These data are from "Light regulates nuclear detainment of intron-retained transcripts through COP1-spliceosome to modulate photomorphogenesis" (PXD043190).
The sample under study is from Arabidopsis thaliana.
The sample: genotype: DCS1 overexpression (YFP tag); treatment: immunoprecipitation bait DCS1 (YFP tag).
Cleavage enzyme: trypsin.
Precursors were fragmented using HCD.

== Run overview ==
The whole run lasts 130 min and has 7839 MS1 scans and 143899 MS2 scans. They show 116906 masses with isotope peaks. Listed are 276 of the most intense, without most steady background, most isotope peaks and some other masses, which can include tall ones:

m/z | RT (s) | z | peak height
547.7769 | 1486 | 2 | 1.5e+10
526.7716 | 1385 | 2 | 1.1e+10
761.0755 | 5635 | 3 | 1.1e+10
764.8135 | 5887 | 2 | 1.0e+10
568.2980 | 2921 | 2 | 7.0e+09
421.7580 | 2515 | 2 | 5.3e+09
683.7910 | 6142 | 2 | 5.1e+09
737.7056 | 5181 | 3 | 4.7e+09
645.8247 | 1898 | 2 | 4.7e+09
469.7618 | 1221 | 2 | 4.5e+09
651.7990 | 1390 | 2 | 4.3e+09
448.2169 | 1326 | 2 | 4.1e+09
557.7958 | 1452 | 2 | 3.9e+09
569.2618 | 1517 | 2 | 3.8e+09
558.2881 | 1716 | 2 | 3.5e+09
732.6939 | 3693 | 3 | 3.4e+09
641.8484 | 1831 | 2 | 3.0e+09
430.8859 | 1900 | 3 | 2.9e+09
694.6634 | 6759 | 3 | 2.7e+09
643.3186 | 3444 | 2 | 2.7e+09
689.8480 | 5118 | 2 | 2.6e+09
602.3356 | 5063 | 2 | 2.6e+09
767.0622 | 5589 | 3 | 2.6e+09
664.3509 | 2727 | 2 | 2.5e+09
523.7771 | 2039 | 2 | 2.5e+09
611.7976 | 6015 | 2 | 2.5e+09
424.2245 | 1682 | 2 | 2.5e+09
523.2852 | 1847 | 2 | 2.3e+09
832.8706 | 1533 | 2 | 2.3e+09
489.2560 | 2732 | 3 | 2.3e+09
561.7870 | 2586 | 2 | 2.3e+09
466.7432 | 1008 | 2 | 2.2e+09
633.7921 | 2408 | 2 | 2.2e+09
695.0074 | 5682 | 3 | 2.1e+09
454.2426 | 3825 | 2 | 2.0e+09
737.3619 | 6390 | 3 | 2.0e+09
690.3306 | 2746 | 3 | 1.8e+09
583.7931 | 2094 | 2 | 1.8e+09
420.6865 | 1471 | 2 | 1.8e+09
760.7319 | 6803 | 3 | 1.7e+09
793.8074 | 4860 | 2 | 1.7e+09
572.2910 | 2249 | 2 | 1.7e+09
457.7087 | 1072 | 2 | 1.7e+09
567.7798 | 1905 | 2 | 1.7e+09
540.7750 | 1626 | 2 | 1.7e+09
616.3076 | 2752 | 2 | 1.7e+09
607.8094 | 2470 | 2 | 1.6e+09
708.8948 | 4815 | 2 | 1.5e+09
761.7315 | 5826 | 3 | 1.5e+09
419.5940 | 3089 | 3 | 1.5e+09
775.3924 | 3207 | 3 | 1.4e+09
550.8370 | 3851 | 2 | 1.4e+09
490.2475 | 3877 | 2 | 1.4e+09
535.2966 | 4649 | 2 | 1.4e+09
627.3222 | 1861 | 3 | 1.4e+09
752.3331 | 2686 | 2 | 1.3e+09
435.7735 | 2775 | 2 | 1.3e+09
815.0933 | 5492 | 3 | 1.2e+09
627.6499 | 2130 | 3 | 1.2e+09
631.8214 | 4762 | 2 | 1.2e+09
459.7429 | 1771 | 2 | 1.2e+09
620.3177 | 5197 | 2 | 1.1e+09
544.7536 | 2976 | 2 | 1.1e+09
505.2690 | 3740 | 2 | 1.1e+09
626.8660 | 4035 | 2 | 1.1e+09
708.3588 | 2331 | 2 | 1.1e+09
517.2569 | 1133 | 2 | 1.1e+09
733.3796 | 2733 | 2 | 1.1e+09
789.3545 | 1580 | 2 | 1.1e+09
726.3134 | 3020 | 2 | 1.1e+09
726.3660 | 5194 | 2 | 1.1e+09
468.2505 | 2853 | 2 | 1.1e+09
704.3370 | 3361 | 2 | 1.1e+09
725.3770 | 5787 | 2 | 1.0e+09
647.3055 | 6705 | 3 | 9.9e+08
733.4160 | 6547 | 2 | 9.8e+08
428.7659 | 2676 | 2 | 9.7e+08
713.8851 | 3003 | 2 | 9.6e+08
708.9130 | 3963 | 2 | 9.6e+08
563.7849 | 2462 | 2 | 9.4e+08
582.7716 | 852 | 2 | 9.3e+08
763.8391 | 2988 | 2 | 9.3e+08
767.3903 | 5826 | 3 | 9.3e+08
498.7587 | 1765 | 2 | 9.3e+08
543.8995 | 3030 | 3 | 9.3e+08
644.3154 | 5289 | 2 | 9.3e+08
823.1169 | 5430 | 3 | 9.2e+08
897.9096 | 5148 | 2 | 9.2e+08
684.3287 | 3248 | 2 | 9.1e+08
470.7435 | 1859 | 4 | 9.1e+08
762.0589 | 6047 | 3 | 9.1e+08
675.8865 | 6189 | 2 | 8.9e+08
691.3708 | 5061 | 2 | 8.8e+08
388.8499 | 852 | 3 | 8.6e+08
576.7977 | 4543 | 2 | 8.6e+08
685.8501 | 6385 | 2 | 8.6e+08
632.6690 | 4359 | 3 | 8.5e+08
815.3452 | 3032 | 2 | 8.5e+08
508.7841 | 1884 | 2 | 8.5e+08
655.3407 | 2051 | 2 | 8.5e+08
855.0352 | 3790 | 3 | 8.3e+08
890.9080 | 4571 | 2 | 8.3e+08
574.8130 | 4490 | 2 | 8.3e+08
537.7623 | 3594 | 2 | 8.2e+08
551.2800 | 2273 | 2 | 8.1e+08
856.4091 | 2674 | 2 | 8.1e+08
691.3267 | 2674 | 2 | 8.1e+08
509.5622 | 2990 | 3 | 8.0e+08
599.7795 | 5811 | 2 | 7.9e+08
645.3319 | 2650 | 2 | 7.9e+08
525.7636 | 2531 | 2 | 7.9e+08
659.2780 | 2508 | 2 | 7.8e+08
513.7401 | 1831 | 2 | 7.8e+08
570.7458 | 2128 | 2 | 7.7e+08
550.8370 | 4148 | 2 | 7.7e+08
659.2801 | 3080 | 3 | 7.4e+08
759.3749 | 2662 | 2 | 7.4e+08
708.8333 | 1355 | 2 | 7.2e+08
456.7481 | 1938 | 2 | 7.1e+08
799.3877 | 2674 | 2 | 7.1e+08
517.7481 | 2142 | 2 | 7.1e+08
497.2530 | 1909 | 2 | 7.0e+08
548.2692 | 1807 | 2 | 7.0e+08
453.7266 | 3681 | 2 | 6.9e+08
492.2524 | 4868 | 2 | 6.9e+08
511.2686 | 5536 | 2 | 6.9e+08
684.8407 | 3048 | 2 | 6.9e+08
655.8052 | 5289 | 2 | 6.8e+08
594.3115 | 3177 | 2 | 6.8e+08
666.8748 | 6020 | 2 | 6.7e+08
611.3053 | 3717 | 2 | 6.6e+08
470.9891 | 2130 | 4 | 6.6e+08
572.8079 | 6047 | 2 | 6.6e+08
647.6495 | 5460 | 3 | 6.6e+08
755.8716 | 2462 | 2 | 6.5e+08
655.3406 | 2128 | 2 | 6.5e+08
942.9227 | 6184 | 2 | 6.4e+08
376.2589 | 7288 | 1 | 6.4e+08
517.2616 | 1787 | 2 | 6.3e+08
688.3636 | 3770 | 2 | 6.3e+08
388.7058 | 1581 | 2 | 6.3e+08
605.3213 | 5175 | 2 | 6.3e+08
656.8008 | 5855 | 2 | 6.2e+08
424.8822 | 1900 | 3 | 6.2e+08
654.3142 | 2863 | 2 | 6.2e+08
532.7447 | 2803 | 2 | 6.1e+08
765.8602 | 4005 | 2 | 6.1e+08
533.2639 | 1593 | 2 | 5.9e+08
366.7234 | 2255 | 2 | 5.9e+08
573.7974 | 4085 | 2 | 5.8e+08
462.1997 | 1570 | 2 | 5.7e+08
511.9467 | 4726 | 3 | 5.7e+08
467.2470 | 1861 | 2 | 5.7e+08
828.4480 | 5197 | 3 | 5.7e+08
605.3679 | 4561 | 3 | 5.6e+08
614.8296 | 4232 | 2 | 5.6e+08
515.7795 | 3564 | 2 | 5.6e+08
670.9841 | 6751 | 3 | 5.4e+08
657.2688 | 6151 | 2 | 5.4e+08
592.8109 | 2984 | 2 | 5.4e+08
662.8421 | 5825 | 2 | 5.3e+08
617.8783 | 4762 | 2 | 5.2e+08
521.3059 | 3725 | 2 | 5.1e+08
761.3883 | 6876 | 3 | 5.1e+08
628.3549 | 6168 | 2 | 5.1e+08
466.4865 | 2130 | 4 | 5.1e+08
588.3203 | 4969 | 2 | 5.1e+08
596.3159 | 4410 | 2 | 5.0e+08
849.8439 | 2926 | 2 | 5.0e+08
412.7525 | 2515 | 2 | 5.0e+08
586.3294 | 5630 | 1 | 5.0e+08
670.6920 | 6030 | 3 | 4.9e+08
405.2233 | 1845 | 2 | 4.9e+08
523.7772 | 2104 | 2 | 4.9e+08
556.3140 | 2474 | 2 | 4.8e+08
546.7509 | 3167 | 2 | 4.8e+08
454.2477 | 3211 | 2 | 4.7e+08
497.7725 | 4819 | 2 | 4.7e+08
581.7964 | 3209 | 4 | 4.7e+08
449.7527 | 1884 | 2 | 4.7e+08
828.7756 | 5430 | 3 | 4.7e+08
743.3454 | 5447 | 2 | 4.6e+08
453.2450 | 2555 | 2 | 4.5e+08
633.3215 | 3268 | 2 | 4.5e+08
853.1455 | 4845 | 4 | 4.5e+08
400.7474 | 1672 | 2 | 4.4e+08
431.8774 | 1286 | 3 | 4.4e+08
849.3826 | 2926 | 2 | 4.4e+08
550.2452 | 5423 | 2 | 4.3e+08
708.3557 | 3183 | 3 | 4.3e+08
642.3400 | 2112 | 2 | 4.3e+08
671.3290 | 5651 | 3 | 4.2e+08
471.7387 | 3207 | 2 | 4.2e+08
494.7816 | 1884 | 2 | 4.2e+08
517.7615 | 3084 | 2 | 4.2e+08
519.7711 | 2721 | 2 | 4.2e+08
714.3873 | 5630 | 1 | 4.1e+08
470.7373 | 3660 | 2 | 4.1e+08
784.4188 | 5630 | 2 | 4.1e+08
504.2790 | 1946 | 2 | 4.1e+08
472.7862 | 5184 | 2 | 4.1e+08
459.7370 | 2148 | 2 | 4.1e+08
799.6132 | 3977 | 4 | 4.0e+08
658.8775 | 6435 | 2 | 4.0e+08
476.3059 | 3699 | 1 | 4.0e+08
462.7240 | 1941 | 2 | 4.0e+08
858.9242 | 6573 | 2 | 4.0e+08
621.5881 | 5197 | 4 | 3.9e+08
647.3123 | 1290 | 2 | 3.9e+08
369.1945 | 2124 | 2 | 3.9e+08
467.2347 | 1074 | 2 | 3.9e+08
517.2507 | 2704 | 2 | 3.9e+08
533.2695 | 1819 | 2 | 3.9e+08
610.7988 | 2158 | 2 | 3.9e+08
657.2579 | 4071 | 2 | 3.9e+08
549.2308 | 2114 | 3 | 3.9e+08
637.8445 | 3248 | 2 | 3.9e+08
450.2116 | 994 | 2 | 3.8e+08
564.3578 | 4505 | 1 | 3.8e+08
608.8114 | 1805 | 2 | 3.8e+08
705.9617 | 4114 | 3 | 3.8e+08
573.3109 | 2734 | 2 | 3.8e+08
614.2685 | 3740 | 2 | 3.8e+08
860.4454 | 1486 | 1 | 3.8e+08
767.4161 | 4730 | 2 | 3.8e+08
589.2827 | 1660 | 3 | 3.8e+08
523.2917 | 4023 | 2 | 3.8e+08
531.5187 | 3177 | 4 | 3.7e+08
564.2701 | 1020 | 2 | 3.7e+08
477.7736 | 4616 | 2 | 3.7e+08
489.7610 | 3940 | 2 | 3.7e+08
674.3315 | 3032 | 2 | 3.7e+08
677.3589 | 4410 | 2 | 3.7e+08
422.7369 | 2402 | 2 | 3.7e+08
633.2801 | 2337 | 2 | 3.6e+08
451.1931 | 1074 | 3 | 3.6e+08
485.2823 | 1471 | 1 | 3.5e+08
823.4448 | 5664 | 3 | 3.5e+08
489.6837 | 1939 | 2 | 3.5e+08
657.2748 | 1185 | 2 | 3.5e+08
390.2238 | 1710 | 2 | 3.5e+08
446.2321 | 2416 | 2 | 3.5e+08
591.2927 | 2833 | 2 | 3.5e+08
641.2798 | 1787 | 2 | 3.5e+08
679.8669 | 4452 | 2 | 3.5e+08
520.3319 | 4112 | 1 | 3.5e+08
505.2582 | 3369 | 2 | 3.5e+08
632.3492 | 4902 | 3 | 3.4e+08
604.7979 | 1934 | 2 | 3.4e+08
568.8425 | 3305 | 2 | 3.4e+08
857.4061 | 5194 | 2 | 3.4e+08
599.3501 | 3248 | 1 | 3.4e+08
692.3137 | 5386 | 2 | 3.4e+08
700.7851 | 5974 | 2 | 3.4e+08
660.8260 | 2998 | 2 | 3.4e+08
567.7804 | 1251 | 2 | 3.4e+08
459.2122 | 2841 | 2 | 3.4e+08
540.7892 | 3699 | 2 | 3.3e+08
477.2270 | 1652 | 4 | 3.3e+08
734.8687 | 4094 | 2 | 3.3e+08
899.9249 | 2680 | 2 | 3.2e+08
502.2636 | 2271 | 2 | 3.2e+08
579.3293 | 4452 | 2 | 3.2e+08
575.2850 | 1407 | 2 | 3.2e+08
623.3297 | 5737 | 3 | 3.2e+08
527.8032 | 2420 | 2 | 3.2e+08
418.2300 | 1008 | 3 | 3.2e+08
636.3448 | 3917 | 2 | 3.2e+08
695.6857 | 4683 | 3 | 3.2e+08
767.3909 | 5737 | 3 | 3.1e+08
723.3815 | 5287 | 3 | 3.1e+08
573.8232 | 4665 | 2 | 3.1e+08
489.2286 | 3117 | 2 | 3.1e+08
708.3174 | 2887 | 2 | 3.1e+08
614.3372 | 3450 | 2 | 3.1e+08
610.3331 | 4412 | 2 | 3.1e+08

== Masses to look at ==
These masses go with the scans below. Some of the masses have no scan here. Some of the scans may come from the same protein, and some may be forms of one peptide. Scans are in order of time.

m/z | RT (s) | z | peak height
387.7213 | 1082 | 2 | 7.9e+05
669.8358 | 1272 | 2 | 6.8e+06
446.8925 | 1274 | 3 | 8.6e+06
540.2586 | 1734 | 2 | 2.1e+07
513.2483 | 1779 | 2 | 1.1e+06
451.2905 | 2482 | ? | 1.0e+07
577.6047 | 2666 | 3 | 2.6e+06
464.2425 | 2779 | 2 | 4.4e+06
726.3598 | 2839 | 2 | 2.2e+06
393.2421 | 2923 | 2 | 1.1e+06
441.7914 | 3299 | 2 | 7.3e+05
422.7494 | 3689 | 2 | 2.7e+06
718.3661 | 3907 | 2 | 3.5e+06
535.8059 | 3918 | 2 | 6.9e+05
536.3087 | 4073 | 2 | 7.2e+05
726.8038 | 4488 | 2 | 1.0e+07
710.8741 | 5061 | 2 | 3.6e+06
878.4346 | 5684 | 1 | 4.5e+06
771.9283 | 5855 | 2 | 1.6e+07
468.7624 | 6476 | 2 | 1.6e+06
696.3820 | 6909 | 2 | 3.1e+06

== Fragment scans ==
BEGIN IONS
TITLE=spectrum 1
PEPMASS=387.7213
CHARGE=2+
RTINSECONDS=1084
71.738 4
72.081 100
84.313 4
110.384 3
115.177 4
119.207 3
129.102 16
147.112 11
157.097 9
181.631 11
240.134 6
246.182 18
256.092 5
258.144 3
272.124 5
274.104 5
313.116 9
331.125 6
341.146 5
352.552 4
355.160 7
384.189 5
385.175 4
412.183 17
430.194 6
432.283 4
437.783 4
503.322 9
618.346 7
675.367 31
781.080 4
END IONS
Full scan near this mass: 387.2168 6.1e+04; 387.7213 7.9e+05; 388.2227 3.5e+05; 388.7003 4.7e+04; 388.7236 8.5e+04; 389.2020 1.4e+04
Interpreted peaks: {"y1 +K": 147.112, "y2 +V": 246.182, "y4 +SV": 432.283, "y5 +A": 503.322, "y6 +D": 618.346, "y7 +G": 675.367, "b2 +VG": 157.097, "b3 +D": 272.124, "b5 +AS": 430.194, "b5-H2O": 412.183, "a2": 129.102, "int ASV-H2O": 240.134, "int DAS-H2O": 256.092, "int ASV": 258.144, "int DAS": 274.104, "int GDAS": 331.125, "immonium V": 72.081}
Putative IDs: {"VGDASVVK": "99%"}
From: Pyruvate kinase (At3g52990, Q94KE3)

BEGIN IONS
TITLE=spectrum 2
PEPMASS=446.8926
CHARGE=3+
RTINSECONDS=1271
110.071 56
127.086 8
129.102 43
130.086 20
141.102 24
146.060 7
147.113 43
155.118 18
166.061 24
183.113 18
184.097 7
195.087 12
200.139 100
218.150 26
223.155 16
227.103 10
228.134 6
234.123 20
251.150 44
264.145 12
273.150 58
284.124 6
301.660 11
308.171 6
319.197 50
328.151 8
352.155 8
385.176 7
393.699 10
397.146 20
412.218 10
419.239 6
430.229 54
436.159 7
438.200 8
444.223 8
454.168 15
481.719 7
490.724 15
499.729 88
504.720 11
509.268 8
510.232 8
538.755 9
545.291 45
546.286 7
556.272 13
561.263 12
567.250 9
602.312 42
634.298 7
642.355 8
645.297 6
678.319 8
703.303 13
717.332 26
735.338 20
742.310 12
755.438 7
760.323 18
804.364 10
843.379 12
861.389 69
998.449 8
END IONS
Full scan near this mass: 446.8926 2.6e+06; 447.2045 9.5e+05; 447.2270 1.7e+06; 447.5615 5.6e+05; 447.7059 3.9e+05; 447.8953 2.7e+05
Interpreted peaks: {"y1 +K": 147.113, "y2 +A": 218.150, "y3 +T": 319.197, "y5 +PE": 545.291, "y5^2+": 273.150, "y6 +G": 602.312, "y6^2+": 301.660, "y7 +D": 717.332, "y8 +S": 804.364, "y9 +G": 861.389, "y10 +H": 998.449, "y10^2+": 499.729, "y11^2+ +I": 556.272, "b2 +NI": 228.134, "b11^2+": 561.263, "y1-H2O": 129.102, "y1-NH3": 130.086, "y4-H2O": 430.229, "y5-H2O^2+": 264.145, "y9-H2O": 843.379, "y10-H2O^2+": 490.724, "a2": 200.139, "int HG": 195.087, "int IH-CO": 223.155, "int PE": 227.103, "int IH": 251.150, "int GPE": 284.124, "int IHG": 308.171, "int PET": 328.151, "int HGSD": 397.146, "immonium H": 110.071}
Putative IDs: {"NIIHGSDGPETAK": "99%"}
From: Nucleoside diphosphate kinase III, chloroplastic/mitochondrial (NDPK3, O49203) (or a close relative)

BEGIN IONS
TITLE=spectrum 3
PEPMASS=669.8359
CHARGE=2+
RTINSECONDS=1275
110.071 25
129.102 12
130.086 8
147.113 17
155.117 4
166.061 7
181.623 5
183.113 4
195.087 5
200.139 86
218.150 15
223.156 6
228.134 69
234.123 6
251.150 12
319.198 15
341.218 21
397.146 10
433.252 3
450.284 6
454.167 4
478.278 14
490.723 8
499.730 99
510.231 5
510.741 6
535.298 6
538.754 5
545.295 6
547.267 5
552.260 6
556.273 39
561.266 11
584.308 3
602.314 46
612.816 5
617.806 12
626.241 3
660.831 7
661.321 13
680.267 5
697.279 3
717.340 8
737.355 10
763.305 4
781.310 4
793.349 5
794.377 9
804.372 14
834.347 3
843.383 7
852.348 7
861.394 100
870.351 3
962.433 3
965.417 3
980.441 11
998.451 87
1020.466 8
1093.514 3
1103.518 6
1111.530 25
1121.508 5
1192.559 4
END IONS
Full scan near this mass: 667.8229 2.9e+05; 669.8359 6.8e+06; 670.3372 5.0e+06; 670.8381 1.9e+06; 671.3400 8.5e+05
Same neutral mass as scan 2, in a different charge state and at about the same time. Recurring here: scan 2's y5, y6, y7, y8, y9, y10, y10^2+ and y11^2+.
Interpreted peaks: {"y1 +K": 147.113, "y2 +A": 218.150, "y3 +T": 319.198, "y5 +PE": 545.295, "y6 +G": 602.314, "y7 +D": 717.340, "y8 +S": 804.372, "y9 +G": 861.394, "y10 +H": 998.451, "y10^2+": 499.730, "y11 +I": 1111.530, "y11^2+": 556.273, "y12^2+ +I": 612.816, "b2 +NI": 228.134, "b3 +I": 341.218, "b4 +H": 478.278, "b5 +G": 535.298, "b7 +SD": 737.355, "b8 +G": 794.377, "b10 +PE": 1020.466, "b10^2+": 510.741, "b11^2+ +T": 561.266, "b12 +A": 1192.559, "y1-H2O": 129.102, "y1-NH3": 130.086, "y6-H2O": 584.308, "y9-H2O": 843.383, "y10-H2O": 980.441, "y10-H2O^2+": 490.723, "y11-H2O^2+": 547.267, "b11-H2O": 1103.518, "b11-H2O^2+": 552.260, "a2": 200.139, "a4": 450.284, "p-H2O^2+": 660.831, "p-NH3^2+": 661.321, "int HG": 195.087, "int IH-CO": 223.156, "int IH": 251.150, "int HGSD": 397.146, "immonium H": 110.071}
Putative IDs: {"NIIHGSDGPETAK": "99%"}
From: Nucleoside diphosphate kinase III, chloroplastic/mitochondrial (NDPK3, O49203) (or a close relative)

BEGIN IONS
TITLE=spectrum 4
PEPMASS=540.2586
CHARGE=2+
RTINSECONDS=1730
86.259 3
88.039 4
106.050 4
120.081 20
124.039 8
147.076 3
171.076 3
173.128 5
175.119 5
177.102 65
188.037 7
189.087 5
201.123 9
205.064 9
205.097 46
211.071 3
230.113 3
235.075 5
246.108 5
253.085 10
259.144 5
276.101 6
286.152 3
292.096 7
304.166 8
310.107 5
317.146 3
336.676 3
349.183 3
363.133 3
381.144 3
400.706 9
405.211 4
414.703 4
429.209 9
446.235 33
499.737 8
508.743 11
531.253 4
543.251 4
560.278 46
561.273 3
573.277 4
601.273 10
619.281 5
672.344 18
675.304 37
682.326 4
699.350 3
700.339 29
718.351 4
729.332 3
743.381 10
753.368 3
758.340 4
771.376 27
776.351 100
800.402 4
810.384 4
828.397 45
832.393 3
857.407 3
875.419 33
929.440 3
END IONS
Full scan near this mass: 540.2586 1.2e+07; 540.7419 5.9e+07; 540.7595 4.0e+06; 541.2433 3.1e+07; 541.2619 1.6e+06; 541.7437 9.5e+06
Interpreted peaks: {"y1 +R": 175.119, "y3 +SS": 349.183, "y4 +P": 446.235, "y5 +N": 560.278, "y6 +D": 675.304, "y7 +T": 776.351, "y8 +V": 875.419, "b2 +GF": 205.097, "b3 +V": 304.166, "b4 +T": 405.211, "y4-NH3": 429.209, "y5-NH3": 543.251, "y7-H2O": 758.340, "y8-H2O": 857.407, "b3-H2O": 286.152, "a2": 177.102, "p-H2O^2+": 531.253, "int VT-CO": 173.128, "int VT": 201.123, "immonium D": 88.039, "immonium F": 120.081}
Putative IDs: {"GFVTDNPSSR": "99%"}
From: hypothetical protein (At1g52510, A0A178W824)

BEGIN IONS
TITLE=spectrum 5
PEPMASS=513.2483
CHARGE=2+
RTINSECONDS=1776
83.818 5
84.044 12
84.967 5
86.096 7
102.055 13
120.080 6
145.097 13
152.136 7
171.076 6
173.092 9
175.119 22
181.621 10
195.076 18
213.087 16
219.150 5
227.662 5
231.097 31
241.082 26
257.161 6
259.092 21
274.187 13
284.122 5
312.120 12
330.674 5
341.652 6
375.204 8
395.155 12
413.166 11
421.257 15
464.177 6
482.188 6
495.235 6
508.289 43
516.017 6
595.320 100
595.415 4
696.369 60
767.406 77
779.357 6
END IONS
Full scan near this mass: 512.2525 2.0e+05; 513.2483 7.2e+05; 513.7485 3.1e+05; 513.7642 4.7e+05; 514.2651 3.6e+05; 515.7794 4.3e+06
Interpreted peaks: {"y1 +R": 175.119, "y2 +V": 274.187, "y3 +F": 421.257, "y4 +S": 508.289, "y5 +S": 595.320, "y6 +T": 696.369, "y7 +A": 767.406, "b2 +EE": 259.092, "y2-NH3": 257.161, "y7-H2O^2+": 375.204, "b2-H2O": 241.082, "b3-H2O": 312.120, "b4-H2O": 413.166, "a1": 102.055, "a2": 231.097, "int AT-CO": 145.097, "int AT": 173.092, "immonium E-H2O": 84.044, "immonium F": 120.080}
Putative IDs: {"EEATSSFVR": "99%"}
From: DUF7906 domain-containing protein (AXX17_At5g57430, A0A178UTU7)

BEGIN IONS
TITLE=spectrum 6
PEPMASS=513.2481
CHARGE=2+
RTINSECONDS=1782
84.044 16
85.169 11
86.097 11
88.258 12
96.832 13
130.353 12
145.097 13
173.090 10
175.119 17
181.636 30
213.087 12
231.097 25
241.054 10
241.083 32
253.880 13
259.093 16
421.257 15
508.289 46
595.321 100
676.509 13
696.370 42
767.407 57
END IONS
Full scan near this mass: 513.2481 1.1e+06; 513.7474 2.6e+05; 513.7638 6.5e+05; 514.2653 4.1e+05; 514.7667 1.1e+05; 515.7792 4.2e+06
Same precursor as scan 5 and at about the same time. Recurring here: scan 5's b2, y1, y3, y4, y5, y6 and y7.
Interpreted peaks: {"y1 +R": 175.119, "y3 +FV": 421.257, "y4 +S": 508.289, "y5 +S": 595.321, "y6 +T": 696.370, "y7 +A": 767.407, "b2 +EE": 259.093, "b2-H2O": 241.083, "a2": 231.097, "immonium E-H2O": 84.044}
Putative IDs: {"EEATSSFVR": "99%"}
From: DUF7906 domain-containing protein (AXX17_At5g57430, A0A178UTU7)

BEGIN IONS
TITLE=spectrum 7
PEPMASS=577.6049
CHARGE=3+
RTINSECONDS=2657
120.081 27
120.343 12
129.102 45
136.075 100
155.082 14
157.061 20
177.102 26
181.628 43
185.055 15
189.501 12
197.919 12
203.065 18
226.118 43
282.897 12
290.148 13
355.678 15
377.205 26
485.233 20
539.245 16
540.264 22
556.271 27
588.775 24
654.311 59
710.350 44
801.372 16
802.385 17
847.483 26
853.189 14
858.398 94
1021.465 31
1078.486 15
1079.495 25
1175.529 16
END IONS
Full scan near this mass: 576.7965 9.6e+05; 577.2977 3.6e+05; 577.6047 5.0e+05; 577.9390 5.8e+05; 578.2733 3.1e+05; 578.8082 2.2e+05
Interpreted peaks: {"y3 +TEK": 377.205, "y4 +Y": 540.264, "y5 +N": 654.311, "y6 +F": 801.372, "y7 +G": 858.398, "y8 +Y": 1021.465, "y9 +G": 1078.486, "y10 +P": 1175.529, "b2 +SD": 203.065, "b5 +KPQ": 556.271, "b7 +PG": 710.350, "b7^2+": 355.678, "b10^2+ +YGF": 539.245, "y1-H2O": 129.102, "b2-H2O": 185.055, "int PG": 155.082, "int PQ": 226.118, "immonium F": 120.081, "immonium Y": 136.075}
Putative IDs: {"SDKPQPGYGFNYTEK": "99%"}
From: hypothetical protein (At1g52510, A0A178W824)

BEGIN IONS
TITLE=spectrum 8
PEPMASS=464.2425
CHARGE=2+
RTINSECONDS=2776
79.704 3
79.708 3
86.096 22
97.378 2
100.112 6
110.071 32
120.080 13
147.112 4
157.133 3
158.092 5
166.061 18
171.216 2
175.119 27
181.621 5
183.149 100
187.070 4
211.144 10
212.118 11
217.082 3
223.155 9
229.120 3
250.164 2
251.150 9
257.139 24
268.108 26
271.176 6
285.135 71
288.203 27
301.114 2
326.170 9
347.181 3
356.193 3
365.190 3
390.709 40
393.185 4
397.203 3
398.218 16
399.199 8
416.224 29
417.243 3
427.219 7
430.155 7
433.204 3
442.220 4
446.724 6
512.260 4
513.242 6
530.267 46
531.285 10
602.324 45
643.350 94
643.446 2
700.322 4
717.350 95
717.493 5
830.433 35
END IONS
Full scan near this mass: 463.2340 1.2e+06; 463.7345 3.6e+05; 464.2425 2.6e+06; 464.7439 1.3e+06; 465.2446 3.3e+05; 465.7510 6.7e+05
Interpreted peaks: no assignments
Putative IDs: unknown

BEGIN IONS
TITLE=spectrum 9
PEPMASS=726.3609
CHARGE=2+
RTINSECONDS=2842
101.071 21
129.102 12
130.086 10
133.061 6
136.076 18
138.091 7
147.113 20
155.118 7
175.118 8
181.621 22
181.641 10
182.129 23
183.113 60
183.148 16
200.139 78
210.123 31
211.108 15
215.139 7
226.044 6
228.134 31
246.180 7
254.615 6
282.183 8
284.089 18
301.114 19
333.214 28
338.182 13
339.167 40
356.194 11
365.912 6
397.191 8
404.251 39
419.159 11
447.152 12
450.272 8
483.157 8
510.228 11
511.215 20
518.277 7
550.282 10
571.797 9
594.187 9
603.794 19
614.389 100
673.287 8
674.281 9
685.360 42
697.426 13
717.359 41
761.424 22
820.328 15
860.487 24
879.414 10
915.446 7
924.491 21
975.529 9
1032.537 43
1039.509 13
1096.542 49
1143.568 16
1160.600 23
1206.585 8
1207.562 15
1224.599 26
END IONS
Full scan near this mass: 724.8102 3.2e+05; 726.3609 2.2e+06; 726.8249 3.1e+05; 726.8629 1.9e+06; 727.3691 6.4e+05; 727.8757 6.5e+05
Interpreted peaks: {"y1 +K": 147.113, "y2 +V": 246.180, "y3 +S": 333.214, "y4 +A": 404.251, "y6 +PI": 614.389, "y7 +M[Oxidation]": 761.424, "y8 +Y": 924.491, "y9 +D": 1039.509, "y10 +G": 1096.542, "y11 +Q": 1224.599, "b2 +QV": 228.134, "b3 +Q": 356.194, "y1-H2O": 129.102, "y1-NH3": 130.086, "y7-CH4SO": 697.426, "y8-CH4SO": 860.487, "y10-CH4SO": 1032.537, "y11-CH4SO": 1160.600, "y11-H2O": 1206.585, "y11-NH3": 1207.562, "y11-H2O^2+": 603.794, "b2-H2O": 210.123, "b2-NH3": 211.108, "b3-H2O": 338.182, "b3-NH3": 339.167, "b5-H2O": 510.228, "b5-NH3": 511.215, "b6-H2O": 673.287, "b6-NH3": 674.281, "b7-H2O": 820.328, "a1": 101.071, "a2": 200.139, "p-H2O^2+": 717.359, "int PIA": 282.183, "int QGD": 301.114, "int GDYM[Oxidation]": 483.157, "immonium Y": 136.076}
Putative IDs: {"QVQGDYM[Oxidation]PIASVK": "99%"}
From: Large ribosomal subunit protein eL13x (RPL13D, Q9FF90)

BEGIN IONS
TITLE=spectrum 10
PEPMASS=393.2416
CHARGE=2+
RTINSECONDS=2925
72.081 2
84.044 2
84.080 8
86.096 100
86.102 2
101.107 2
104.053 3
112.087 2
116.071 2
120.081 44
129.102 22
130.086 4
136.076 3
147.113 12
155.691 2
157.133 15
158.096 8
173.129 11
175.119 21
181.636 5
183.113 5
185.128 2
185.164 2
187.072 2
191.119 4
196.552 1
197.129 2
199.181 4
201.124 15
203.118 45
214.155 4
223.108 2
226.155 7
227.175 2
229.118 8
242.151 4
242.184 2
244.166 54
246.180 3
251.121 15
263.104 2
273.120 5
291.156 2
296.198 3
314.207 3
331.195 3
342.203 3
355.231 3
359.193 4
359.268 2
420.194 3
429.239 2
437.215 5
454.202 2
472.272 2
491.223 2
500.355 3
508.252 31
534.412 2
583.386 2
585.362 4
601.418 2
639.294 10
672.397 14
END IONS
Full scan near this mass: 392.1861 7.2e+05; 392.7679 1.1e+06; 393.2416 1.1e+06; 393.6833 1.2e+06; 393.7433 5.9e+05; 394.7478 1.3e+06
Interpreted peaks: {"y1 +K": 147.113, "y2 +P": 244.166, "y3 +D": 359.193, "y4 +I": 472.272, "y5 +L": 585.362, "y6 +S": 672.397, "b2 +IS": 201.124, "b3 +L": 314.207, "y1-H2O": 129.102, "y1-NH3": 130.086, "y2-H2O": 226.155, "b2-H2O": 183.113, "b3-H2O": 296.198, "a2": 173.129, "int LI-CO": 199.181, "int LI": 227.175, "int ID": 229.118, "int LID": 342.203, "immonium K-NH3": 84.080, "immonium L/I": 86.096, "immonium K": 101.107}
Putative IDs: {"ISLIDPK": "65%", "ISLLDPK": "30%"}
Leucine and isoleucine cannot be told apart here.
From: Probable splicing factor 3A subunit 1 (At1g14650, Q8RXF1)

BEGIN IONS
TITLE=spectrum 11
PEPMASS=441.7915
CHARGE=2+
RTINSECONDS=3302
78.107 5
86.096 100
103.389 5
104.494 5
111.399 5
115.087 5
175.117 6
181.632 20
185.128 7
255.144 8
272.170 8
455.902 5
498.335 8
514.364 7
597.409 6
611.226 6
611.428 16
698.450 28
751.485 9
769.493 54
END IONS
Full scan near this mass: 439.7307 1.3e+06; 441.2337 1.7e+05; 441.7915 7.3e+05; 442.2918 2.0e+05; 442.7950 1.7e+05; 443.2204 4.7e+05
Interpreted peaks: {"y1 +R": 175.117, "y2 +P": 272.170, "y6": 698.450, "y7 +A": 769.493, "b2 +LA": 185.128, "b5 +LSL": 498.335, "y2-NH3": 255.144, "y7-H2O": 751.485, "immonium L/I": 86.096}
Putative IDs: {"LALSLIPR": "85%"}
From: Pentatricopeptide repeat-containing protein At3g47530 (PCMP-H76, Q9SN85)

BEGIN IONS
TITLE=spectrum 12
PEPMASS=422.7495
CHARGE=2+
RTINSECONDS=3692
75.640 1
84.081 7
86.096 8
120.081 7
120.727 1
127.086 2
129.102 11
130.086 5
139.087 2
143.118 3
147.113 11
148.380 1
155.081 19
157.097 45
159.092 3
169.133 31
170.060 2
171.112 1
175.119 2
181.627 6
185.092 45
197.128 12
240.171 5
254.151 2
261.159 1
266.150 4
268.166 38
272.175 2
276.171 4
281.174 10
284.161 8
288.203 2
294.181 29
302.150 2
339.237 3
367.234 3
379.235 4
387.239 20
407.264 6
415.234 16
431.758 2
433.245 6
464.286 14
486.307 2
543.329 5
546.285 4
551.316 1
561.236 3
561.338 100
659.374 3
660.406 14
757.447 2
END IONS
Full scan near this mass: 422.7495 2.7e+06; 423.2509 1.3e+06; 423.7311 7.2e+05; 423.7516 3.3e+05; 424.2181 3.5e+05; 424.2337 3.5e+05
Interpreted peaks: {"y1 +K": 147.113, "y2 +F": 294.181, "y3 +L": 407.264, "y4 +G": 464.286, "y5 +P": 561.338, "y5^2+": 281.174, "y6 +V": 660.406, "y7^2+ +P": 379.235, "b2 +SP": 185.092, "b3 +V": 284.161, "b6 +PGL": 551.316, "y1-H2O": 129.102, "y1-NH3": 130.086, "y2-H2O": 276.171, "b3-H2O": 266.150, "a2": 157.097, "int PG-CO": 127.086, "int GL-CO": 143.118, "int PG": 155.081, "int PV-CO": 169.133, "int GL": 171.112, "int PV": 197.128, "int VPG": 254.151, "int LF": 261.159, "int PGL": 268.166, "int VPGL": 367.234, "int PGLF": 415.234, "immonium K-NH3": 84.081, "immonium L/I": 86.096, "immonium F": 120.081}
Putative IDs: {"SPVPGLFK": "99%"}
From: hypothetical protein (At1g52510, A0A178W824)

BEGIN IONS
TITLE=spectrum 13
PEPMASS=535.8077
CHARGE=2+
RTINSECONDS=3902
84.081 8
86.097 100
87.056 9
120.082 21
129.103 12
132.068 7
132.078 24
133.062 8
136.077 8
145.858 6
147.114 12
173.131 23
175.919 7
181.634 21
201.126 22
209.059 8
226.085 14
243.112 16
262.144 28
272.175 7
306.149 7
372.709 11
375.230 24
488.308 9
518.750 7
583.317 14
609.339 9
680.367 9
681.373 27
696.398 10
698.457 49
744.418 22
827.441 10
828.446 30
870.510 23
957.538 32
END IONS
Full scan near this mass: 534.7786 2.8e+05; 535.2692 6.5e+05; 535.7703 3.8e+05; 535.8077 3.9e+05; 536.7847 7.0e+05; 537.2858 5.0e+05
Interpreted peaks: {"y1 +K": 147.114, "y2 +D": 262.144, "y3 +I": 375.230, "y4 +L": 488.308, "y6 +PL": 698.457, "y8 +GD": 870.510, "y9 +S": 957.538, "b2 +IS": 201.126, "b6": 583.317, "b7 +L": 696.398, "y1-H2O": 129.103, "a2": 173.131, "immonium K-NH3": 84.081, "immonium L/I": 86.097}
Putative IDs: {"ISGDPLLIDK": "99%"}
From: DUF7906 domain-containing protein (AXX17_At5g57430, A0A178UTU7)

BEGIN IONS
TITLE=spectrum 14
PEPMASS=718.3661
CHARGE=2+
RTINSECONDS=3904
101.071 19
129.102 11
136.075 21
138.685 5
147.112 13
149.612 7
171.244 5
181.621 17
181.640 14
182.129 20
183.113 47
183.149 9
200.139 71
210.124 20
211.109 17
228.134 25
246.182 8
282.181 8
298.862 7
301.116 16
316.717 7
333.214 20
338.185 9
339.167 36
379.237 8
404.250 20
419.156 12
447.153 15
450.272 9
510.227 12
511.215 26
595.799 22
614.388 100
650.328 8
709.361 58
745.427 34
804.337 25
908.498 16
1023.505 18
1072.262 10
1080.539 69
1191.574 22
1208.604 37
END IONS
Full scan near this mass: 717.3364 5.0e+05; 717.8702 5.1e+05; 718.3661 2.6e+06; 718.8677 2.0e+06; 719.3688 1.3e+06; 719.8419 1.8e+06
Compared with scan 9, the neutral mass is about 15.99 Da lighter. Recurring here: scan 9's b2, y1, y2, y3, y4 and y6. Moved by the same mass: scan 9's y7 to 745.427, y8 to 908.498, y10 to 1080.539, y11 to 1208.604.
Interpreted peaks: {"y1 +K": 147.112, "y2 +V": 246.182, "y3 +S": 333.214, "y4 +A": 404.250, "y6 +PI": 614.388, "y7 +M": 745.427, "y8 +Y": 908.498, "y10 +GD": 1080.539, "y11 +Q": 1208.604, "b2 +QV": 228.134, "y1-H2O": 129.102, "y11-NH3": 1191.574, "y11-H2O^2+": 595.799, "b2-H2O": 210.124, "b2-NH3": 211.109, "b3-H2O": 338.185, "b3-NH3": 339.167, "b5-H2O": 510.227, "b5-NH3": 511.215, "b7-H2O": 804.337, "a1": 101.071, "a2": 200.139, "p-H2O^2+": 709.361, "int PIA": 282.181, "int QGD": 301.116, "immonium Y": 136.075}
Putative IDs: {"QVQGDYMPIASVK": "99%"}
From: Large ribosomal subunit protein eL13x (RPL13D, Q9FF90)

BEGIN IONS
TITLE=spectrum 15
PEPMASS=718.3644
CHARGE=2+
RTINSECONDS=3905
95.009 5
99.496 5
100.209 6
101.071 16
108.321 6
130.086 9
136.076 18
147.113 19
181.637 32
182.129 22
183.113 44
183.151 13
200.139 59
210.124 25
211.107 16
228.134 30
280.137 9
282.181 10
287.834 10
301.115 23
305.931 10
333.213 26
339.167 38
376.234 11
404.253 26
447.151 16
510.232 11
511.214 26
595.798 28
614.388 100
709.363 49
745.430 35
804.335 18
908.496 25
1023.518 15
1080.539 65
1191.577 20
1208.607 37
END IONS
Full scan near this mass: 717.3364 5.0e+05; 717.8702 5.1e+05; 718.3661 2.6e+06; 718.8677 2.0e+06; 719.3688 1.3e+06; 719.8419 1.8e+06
Same precursor as scan 14 and at about the same time. Recurring here: scan 14's y1, y3, y4, y6, y7, y8, y10 and y11.
Interpreted peaks: {"y1 +K": 147.113, "y3 +SV": 333.213, "y4 +A": 404.253, "y6 +PI": 614.388, "y7 +M": 745.430, "y8 +Y": 908.496, "y9 +D": 1023.518, "y10 +G": 1080.539, "y11 +Q": 1208.607, "b2 +QV": 228.134, "y1-NH3": 130.086, "y11-NH3": 1191.577, "y11-H2O^2+": 595.798, "b2-H2O": 210.124, "b2-NH3": 211.107, "b3-NH3": 339.167, "b5-H2O": 510.232, "b5-NH3": 511.214, "b7-H2O": 804.335, "a1": 101.071, "a2": 200.139, "p-H2O^2+": 709.363, "int PIA": 282.181, "int QGD": 301.115, "immonium Y": 136.076}
Putative IDs: {"QVQGDYMPIASVK": "99%"}
From: Large ribosomal subunit protein eL13x (RPL13D, Q9FF90)

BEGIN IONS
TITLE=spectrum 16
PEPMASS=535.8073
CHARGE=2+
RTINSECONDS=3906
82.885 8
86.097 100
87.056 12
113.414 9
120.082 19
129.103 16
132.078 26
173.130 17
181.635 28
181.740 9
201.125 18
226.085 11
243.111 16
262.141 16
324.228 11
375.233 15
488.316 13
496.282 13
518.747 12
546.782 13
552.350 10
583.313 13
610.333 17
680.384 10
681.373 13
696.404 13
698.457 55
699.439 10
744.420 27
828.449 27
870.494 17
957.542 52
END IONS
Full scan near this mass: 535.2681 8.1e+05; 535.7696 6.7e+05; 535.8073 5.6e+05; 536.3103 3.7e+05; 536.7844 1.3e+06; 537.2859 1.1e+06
The same precursor as scan 13 and at about the same time. The peaks in common include that scan's b6, b7, y2, y3, y4, y6, y8 and y9.
Interpreted peaks: {"y2 +DK": 262.141, "y3 +I": 375.233, "y4 +L": 488.316, "y6 +PL": 698.457, "y8 +GD": 870.494, "y9 +S": 957.542, "b2 +IS": 201.125, "b6": 583.313, "b7 +L": 696.404, "y1-H2O": 129.103, "a2": 173.130, "int PLLID": 552.350, "immonium L/I": 86.097}
Putative IDs: {"ISGDPLLIDK": "99%"}
From: DUF7906 domain-containing protein (AXX17_At5g57430, A0A178UTU7)

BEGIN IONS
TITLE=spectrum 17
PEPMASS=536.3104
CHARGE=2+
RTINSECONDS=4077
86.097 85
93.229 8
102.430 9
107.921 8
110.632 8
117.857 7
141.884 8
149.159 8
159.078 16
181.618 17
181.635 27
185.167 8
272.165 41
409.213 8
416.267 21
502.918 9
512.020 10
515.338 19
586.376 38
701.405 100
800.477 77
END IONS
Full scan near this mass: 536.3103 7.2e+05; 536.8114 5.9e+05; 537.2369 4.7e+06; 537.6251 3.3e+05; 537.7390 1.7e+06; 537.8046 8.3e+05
Interpreted peaks: {"y4": 416.267, "y5 +V": 515.338, "y6 +A": 586.376, "y7 +D": 701.405, "y8 +V": 800.477, "b2 +TG": 159.078, "b3 +I": 272.165, "immonium L/I": 86.097}
Putative IDs: {"TGIVDAVVAAR": "99%"}
From: O-fucosyltransferase family protein (AT9943_LOCUS1775, A0A7G2DWT7) (or a close relative)

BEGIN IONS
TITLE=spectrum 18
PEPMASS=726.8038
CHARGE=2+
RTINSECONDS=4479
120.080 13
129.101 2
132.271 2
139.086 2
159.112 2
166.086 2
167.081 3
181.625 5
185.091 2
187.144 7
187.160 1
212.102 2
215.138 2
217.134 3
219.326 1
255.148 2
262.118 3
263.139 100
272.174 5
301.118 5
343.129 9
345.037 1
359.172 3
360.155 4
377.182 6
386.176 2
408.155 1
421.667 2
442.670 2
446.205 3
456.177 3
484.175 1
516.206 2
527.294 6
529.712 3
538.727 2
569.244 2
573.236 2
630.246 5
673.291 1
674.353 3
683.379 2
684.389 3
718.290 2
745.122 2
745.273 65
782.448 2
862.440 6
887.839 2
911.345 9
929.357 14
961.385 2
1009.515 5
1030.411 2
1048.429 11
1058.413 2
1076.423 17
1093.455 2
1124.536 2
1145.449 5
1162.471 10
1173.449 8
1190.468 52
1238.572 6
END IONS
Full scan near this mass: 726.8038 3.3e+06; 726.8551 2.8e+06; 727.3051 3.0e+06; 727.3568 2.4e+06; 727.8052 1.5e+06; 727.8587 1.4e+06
Interpreted peaks: {"y1 +F": 166.086, "y2 +P": 263.139, "y3 +N": 377.182, "b3 +NDR": 386.176, "b5 +DE": 630.246, "b6 +D": 745.273, "b7^2+ +P": 421.667, "b8 +S": 929.357, "b9 +F": 1076.423, "b10 +N": 1190.468, "y3-H2O": 359.172, "y3-NH3": 360.155, "b4-NH3": 484.175, "b8-H2O": 911.345, "b8-H2O^2+": 456.177, "b9-H2O": 1058.413, "b9-H2O^2+": 529.712, "b10-NH3": 1173.449, "a9": 1048.429, "a10": 1162.471, "p-NH3^2+": 718.290, "int PS-H2O": 167.081, "int PS": 185.091, "int NP": 212.102, "int FN": 262.118, "int PSFN": 446.205, "int DRDE": 516.206, "immonium F": 120.080}
Putative IDs: {"NDRDEDPSFNPF": "99%"}
From: hypothetical protein (At1g52510, A0A178W824)

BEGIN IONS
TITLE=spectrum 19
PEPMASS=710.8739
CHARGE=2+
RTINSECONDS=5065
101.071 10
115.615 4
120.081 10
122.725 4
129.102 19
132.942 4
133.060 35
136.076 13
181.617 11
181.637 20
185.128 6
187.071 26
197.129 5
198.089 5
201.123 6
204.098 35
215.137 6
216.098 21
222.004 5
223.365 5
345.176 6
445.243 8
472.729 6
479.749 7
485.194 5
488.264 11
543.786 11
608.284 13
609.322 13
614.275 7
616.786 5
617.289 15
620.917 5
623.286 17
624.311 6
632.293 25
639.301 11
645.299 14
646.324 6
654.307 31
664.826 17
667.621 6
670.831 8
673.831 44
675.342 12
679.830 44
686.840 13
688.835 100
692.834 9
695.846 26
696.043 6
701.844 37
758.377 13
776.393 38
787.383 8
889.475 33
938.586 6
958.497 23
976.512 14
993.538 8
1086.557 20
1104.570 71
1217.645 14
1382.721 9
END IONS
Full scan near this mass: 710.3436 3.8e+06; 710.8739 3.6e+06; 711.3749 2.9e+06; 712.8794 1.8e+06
Interpreted peaks: {"y1 +N": 133.060, "y2 +A": 204.098, "y4 +QI": 445.243, "b6": 675.342, "b7 +T": 776.393, "b8 +L": 889.475, "b9 +S": 976.512, "b10 +Q": 1104.570, "b11 +I": 1217.645, "b11^2+": 609.322, "y2-NH3": 187.071, "b7-H2O": 758.377, "b9-H2O": 958.497, "b9-H2O^2+": 479.749, "b10-H2O": 1086.557, "b10-H2O^2+": 543.786, "immonium Q": 101.071, "immonium F": 120.081}
Putative IDs: {"KINFGDTLSQIAN": "99%"}
From: hypothetical protein (At1g52510, A0A178W824)

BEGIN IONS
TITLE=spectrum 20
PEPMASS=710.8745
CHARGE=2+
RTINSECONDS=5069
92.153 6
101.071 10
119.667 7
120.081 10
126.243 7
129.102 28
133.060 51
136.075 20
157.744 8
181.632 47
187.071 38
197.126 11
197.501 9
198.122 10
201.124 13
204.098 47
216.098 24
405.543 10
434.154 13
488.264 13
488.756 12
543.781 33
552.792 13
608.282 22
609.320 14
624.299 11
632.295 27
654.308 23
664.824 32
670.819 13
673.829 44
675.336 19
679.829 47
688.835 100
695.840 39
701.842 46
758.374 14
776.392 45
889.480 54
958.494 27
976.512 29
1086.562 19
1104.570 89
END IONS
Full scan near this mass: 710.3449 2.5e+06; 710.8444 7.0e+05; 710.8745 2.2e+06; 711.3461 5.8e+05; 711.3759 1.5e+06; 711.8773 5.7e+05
Same precursor as scan 19 and at about the same time. Recurring here: that scan's b6, b7, b8, b9, b10, b11^2+, y1 and y2.
Interpreted peaks: {"y1 +N": 133.060, "y2 +A": 204.098, "b6": 675.336, "b7 +T": 776.392, "b8 +L": 889.480, "b9 +S": 976.512, "b9^2+": 488.756, "b10 +Q": 1104.570, "b10^2+": 552.792, "b11^2+ +I": 609.320, "y2-NH3": 187.071, "b7-H2O": 758.374, "b9-H2O": 958.494, "b10-H2O": 1086.562, "b10-H2O^2+": 543.781, "int LS": 201.124, "int SQ": 216.098, "immonium Q": 101.071, "immonium F": 120.081}
Putative IDs: {"KINFGDTLSQIAN": "99%"}
From: hypothetical protein (At1g52510, A0A178W824)

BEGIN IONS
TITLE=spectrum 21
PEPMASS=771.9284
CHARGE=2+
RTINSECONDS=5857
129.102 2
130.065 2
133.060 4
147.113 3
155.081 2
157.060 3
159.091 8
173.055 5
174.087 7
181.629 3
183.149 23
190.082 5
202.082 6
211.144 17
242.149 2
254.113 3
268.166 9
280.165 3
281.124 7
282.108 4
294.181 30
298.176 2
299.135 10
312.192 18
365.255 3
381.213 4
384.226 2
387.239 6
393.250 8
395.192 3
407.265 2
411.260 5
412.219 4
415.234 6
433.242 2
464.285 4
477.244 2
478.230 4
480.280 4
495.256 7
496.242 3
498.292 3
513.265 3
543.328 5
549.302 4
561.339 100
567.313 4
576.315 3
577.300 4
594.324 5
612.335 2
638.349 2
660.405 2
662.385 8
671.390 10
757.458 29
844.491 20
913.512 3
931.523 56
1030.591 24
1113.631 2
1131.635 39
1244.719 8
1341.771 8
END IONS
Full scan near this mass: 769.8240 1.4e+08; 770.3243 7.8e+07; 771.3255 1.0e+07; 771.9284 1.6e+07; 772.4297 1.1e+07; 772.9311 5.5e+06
Compared with scan 12, the neutral mass is about 698.36 Da heavier. Recurring here: scan 12's y1, y2, y3, y4, y5 and y6.
Interpreted peaks: {"y1 +K": 147.113, "y2 +F": 294.181, "y3 +L": 407.265, "y4 +G": 464.285, "y5 +P": 561.339, "y6 +V": 660.405, "y7 +P": 757.458, "y8 +S": 844.491, "y9 +S": 931.523, "y10 +V": 1030.591, "y11 +T": 1131.635, "y12 +L": 1244.719, "y13 +P": 1341.771, "y13^2+": 671.390, "b2 +NS": 202.082, "b3 +P": 299.135, "b4 +L": 412.219, "b5 +T": 513.265, "b6 +V": 612.335, "y1-H2O": 129.102, "y9-H2O": 913.512, "y11-H2O": 1113.631, "y13-H2O^2+": 662.385, "b3-H2O": 281.124, "b3-NH3": 282.108, "b4-NH3": 395.192, "b5-H2O": 495.256, "b5-NH3": 496.242, "b6-H2O": 594.324, "a2": 174.087, "a4": 384.226, "int PG": 155.081, "int PL-CO": 183.149, "int PL": 211.144, "int PGL": 268.166, "int SPL-H2O": 280.165, "int SPL": 298.176, "int PLT": 312.192, "int SPVP": 381.213, "int PLTV": 411.260, "int PGLF": 415.234, "int PLTVS": 498.292}
Putative IDs: {"NSPLTVSSPVPGLFK": "99%"}
From: hypothetical protein (At1g52510, A0A178W824)

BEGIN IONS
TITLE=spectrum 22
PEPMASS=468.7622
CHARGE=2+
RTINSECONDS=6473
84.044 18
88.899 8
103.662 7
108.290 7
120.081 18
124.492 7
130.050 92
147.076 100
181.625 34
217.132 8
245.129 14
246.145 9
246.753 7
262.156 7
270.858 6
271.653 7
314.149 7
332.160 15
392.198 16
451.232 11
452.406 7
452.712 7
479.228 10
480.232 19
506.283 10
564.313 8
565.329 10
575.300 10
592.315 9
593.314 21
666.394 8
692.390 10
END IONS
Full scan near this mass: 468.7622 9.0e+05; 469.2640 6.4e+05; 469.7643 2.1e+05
Interpreted peaks: {"y1 +Q": 147.076, "y2 +V": 246.145, "b3 +SPF": 332.160, "b4 +F": 479.228, "b5 +L": 592.315, "y1-NH3": 130.050, "b3-H2O": 314.149, "a4": 451.232, "int PF-CO": 217.132, "int PF": 245.129, "int PFF": 392.198, "immonium Q-NH3": 84.044, "immonium F": 120.081}
Putative IDs: {"SPFFLVVQ": "99%"}
From: hypothetical protein (At1g52510, A0A178W824)

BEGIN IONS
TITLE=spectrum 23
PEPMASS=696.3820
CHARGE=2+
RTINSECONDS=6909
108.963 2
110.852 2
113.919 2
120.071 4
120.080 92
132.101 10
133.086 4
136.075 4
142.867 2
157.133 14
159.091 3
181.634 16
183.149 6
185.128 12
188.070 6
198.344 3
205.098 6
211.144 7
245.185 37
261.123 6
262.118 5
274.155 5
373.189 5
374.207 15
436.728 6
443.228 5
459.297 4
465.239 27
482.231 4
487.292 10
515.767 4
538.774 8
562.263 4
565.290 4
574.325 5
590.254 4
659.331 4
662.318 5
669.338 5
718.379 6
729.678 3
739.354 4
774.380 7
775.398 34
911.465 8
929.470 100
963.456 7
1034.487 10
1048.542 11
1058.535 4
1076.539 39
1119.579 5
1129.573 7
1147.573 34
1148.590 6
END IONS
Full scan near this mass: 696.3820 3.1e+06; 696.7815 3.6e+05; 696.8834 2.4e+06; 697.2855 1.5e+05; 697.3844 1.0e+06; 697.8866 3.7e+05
Interpreted peaks: {"y1 +L": 132.101, "y2 +L": 245.185, "b2 +LP": 211.144, "b3 +Y": 374.207, "b4 +L": 487.292, "b5 +S": 574.325, "b7 +SG": 718.379, "b8 +G": 775.398, "b10 +PG": 929.470, "b11 +F": 1076.539, "b12 +A": 1147.573, "b10-H2O": 911.465, "b11-H2O": 1058.535, "b12-H2O": 1129.573, "a2": 183.149, "a4": 459.297, "a11": 1048.542, "a12": 1119.579, "int AL-CO": 157.133, "int AL": 185.128, "int GF": 205.098, "int PY": 261.123, "int PGFA": 373.189, "immonium F": 120.080, "immonium Y": 136.075}
Putative IDs: {"LPYLSSGGPGFALL": "95%"}
From: hypothetical protein (At1g52510, A0A178W824)

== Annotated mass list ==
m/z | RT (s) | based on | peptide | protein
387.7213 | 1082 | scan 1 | VGDASVVK | Pyruvate kinase (Q94KE3)
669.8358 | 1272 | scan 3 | NIIHGSDGPETAK | NDPK3 (or a close relative)
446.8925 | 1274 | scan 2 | NIIHGSDGPETAK | NDPK3 (or a close relative)
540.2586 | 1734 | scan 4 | GFVTDNPSSR | hypothetical protein (A0A178W824)
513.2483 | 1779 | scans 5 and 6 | EEATSSFVR | DUF7906 domain-containing protein (A0A178UTU7)
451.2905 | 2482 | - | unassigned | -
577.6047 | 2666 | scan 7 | SDKPQPGYGFNYTEK | hypothetical protein (A0A178W824)
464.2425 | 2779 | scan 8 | unassigned | -
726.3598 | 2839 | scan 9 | QVQGDYM[Oxidation]PIASVK | RPL13D
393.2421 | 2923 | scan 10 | ISLIDPK (I or L uncertain) | At1g14650
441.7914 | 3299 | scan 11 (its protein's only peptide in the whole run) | LALSLIPR | PCMP-H76 (rests on one peptide)
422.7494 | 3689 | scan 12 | SPVPGLFK | hypothetical protein (A0A178W824)
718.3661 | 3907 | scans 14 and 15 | QVQGDYMPIASVK | RPL13D
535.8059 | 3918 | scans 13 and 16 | ISGDPLLIDK | DUF7906 domain-containing protein (A0A178UTU7)
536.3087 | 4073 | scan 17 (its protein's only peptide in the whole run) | TGIVDAVVAAR | O-fucosyltransferase family protein (A0A7G2DWT7) (or a close relative) (rests on one peptide)
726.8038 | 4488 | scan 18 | NDRDEDPSFNPF | hypothetical protein (A0A178W824)
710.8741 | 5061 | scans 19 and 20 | KINFGDTLSQIAN | hypothetical protein (A0A178W824)
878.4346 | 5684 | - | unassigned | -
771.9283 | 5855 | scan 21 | NSPLTVSSPVPGLFK | hypothetical protein (A0A178W824)
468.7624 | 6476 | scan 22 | SPFFLVVQ | hypothetical protein (A0A178W824)
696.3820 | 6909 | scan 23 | LPYLSSGGPGFALL | hypothetical protein (A0A178W824)

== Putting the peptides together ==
- Scans 4, 7, 12, 18, 19, 20, 21, 22 and 23: 8 peptides of hypothetical protein (At1g52510, A0A178W824). These scans cover residues 52-73, 166-180, 197-204, 230-244, 284-297 and 302-314 of its 380 residues.
- Scans 5, 6, 13 and 16: 2 peptides of DUF7906 domain-containing protein (AXX17_At5g57430, A0A178UTU7). These scans cover residues 700-709 and 884-892 of its 945 residues.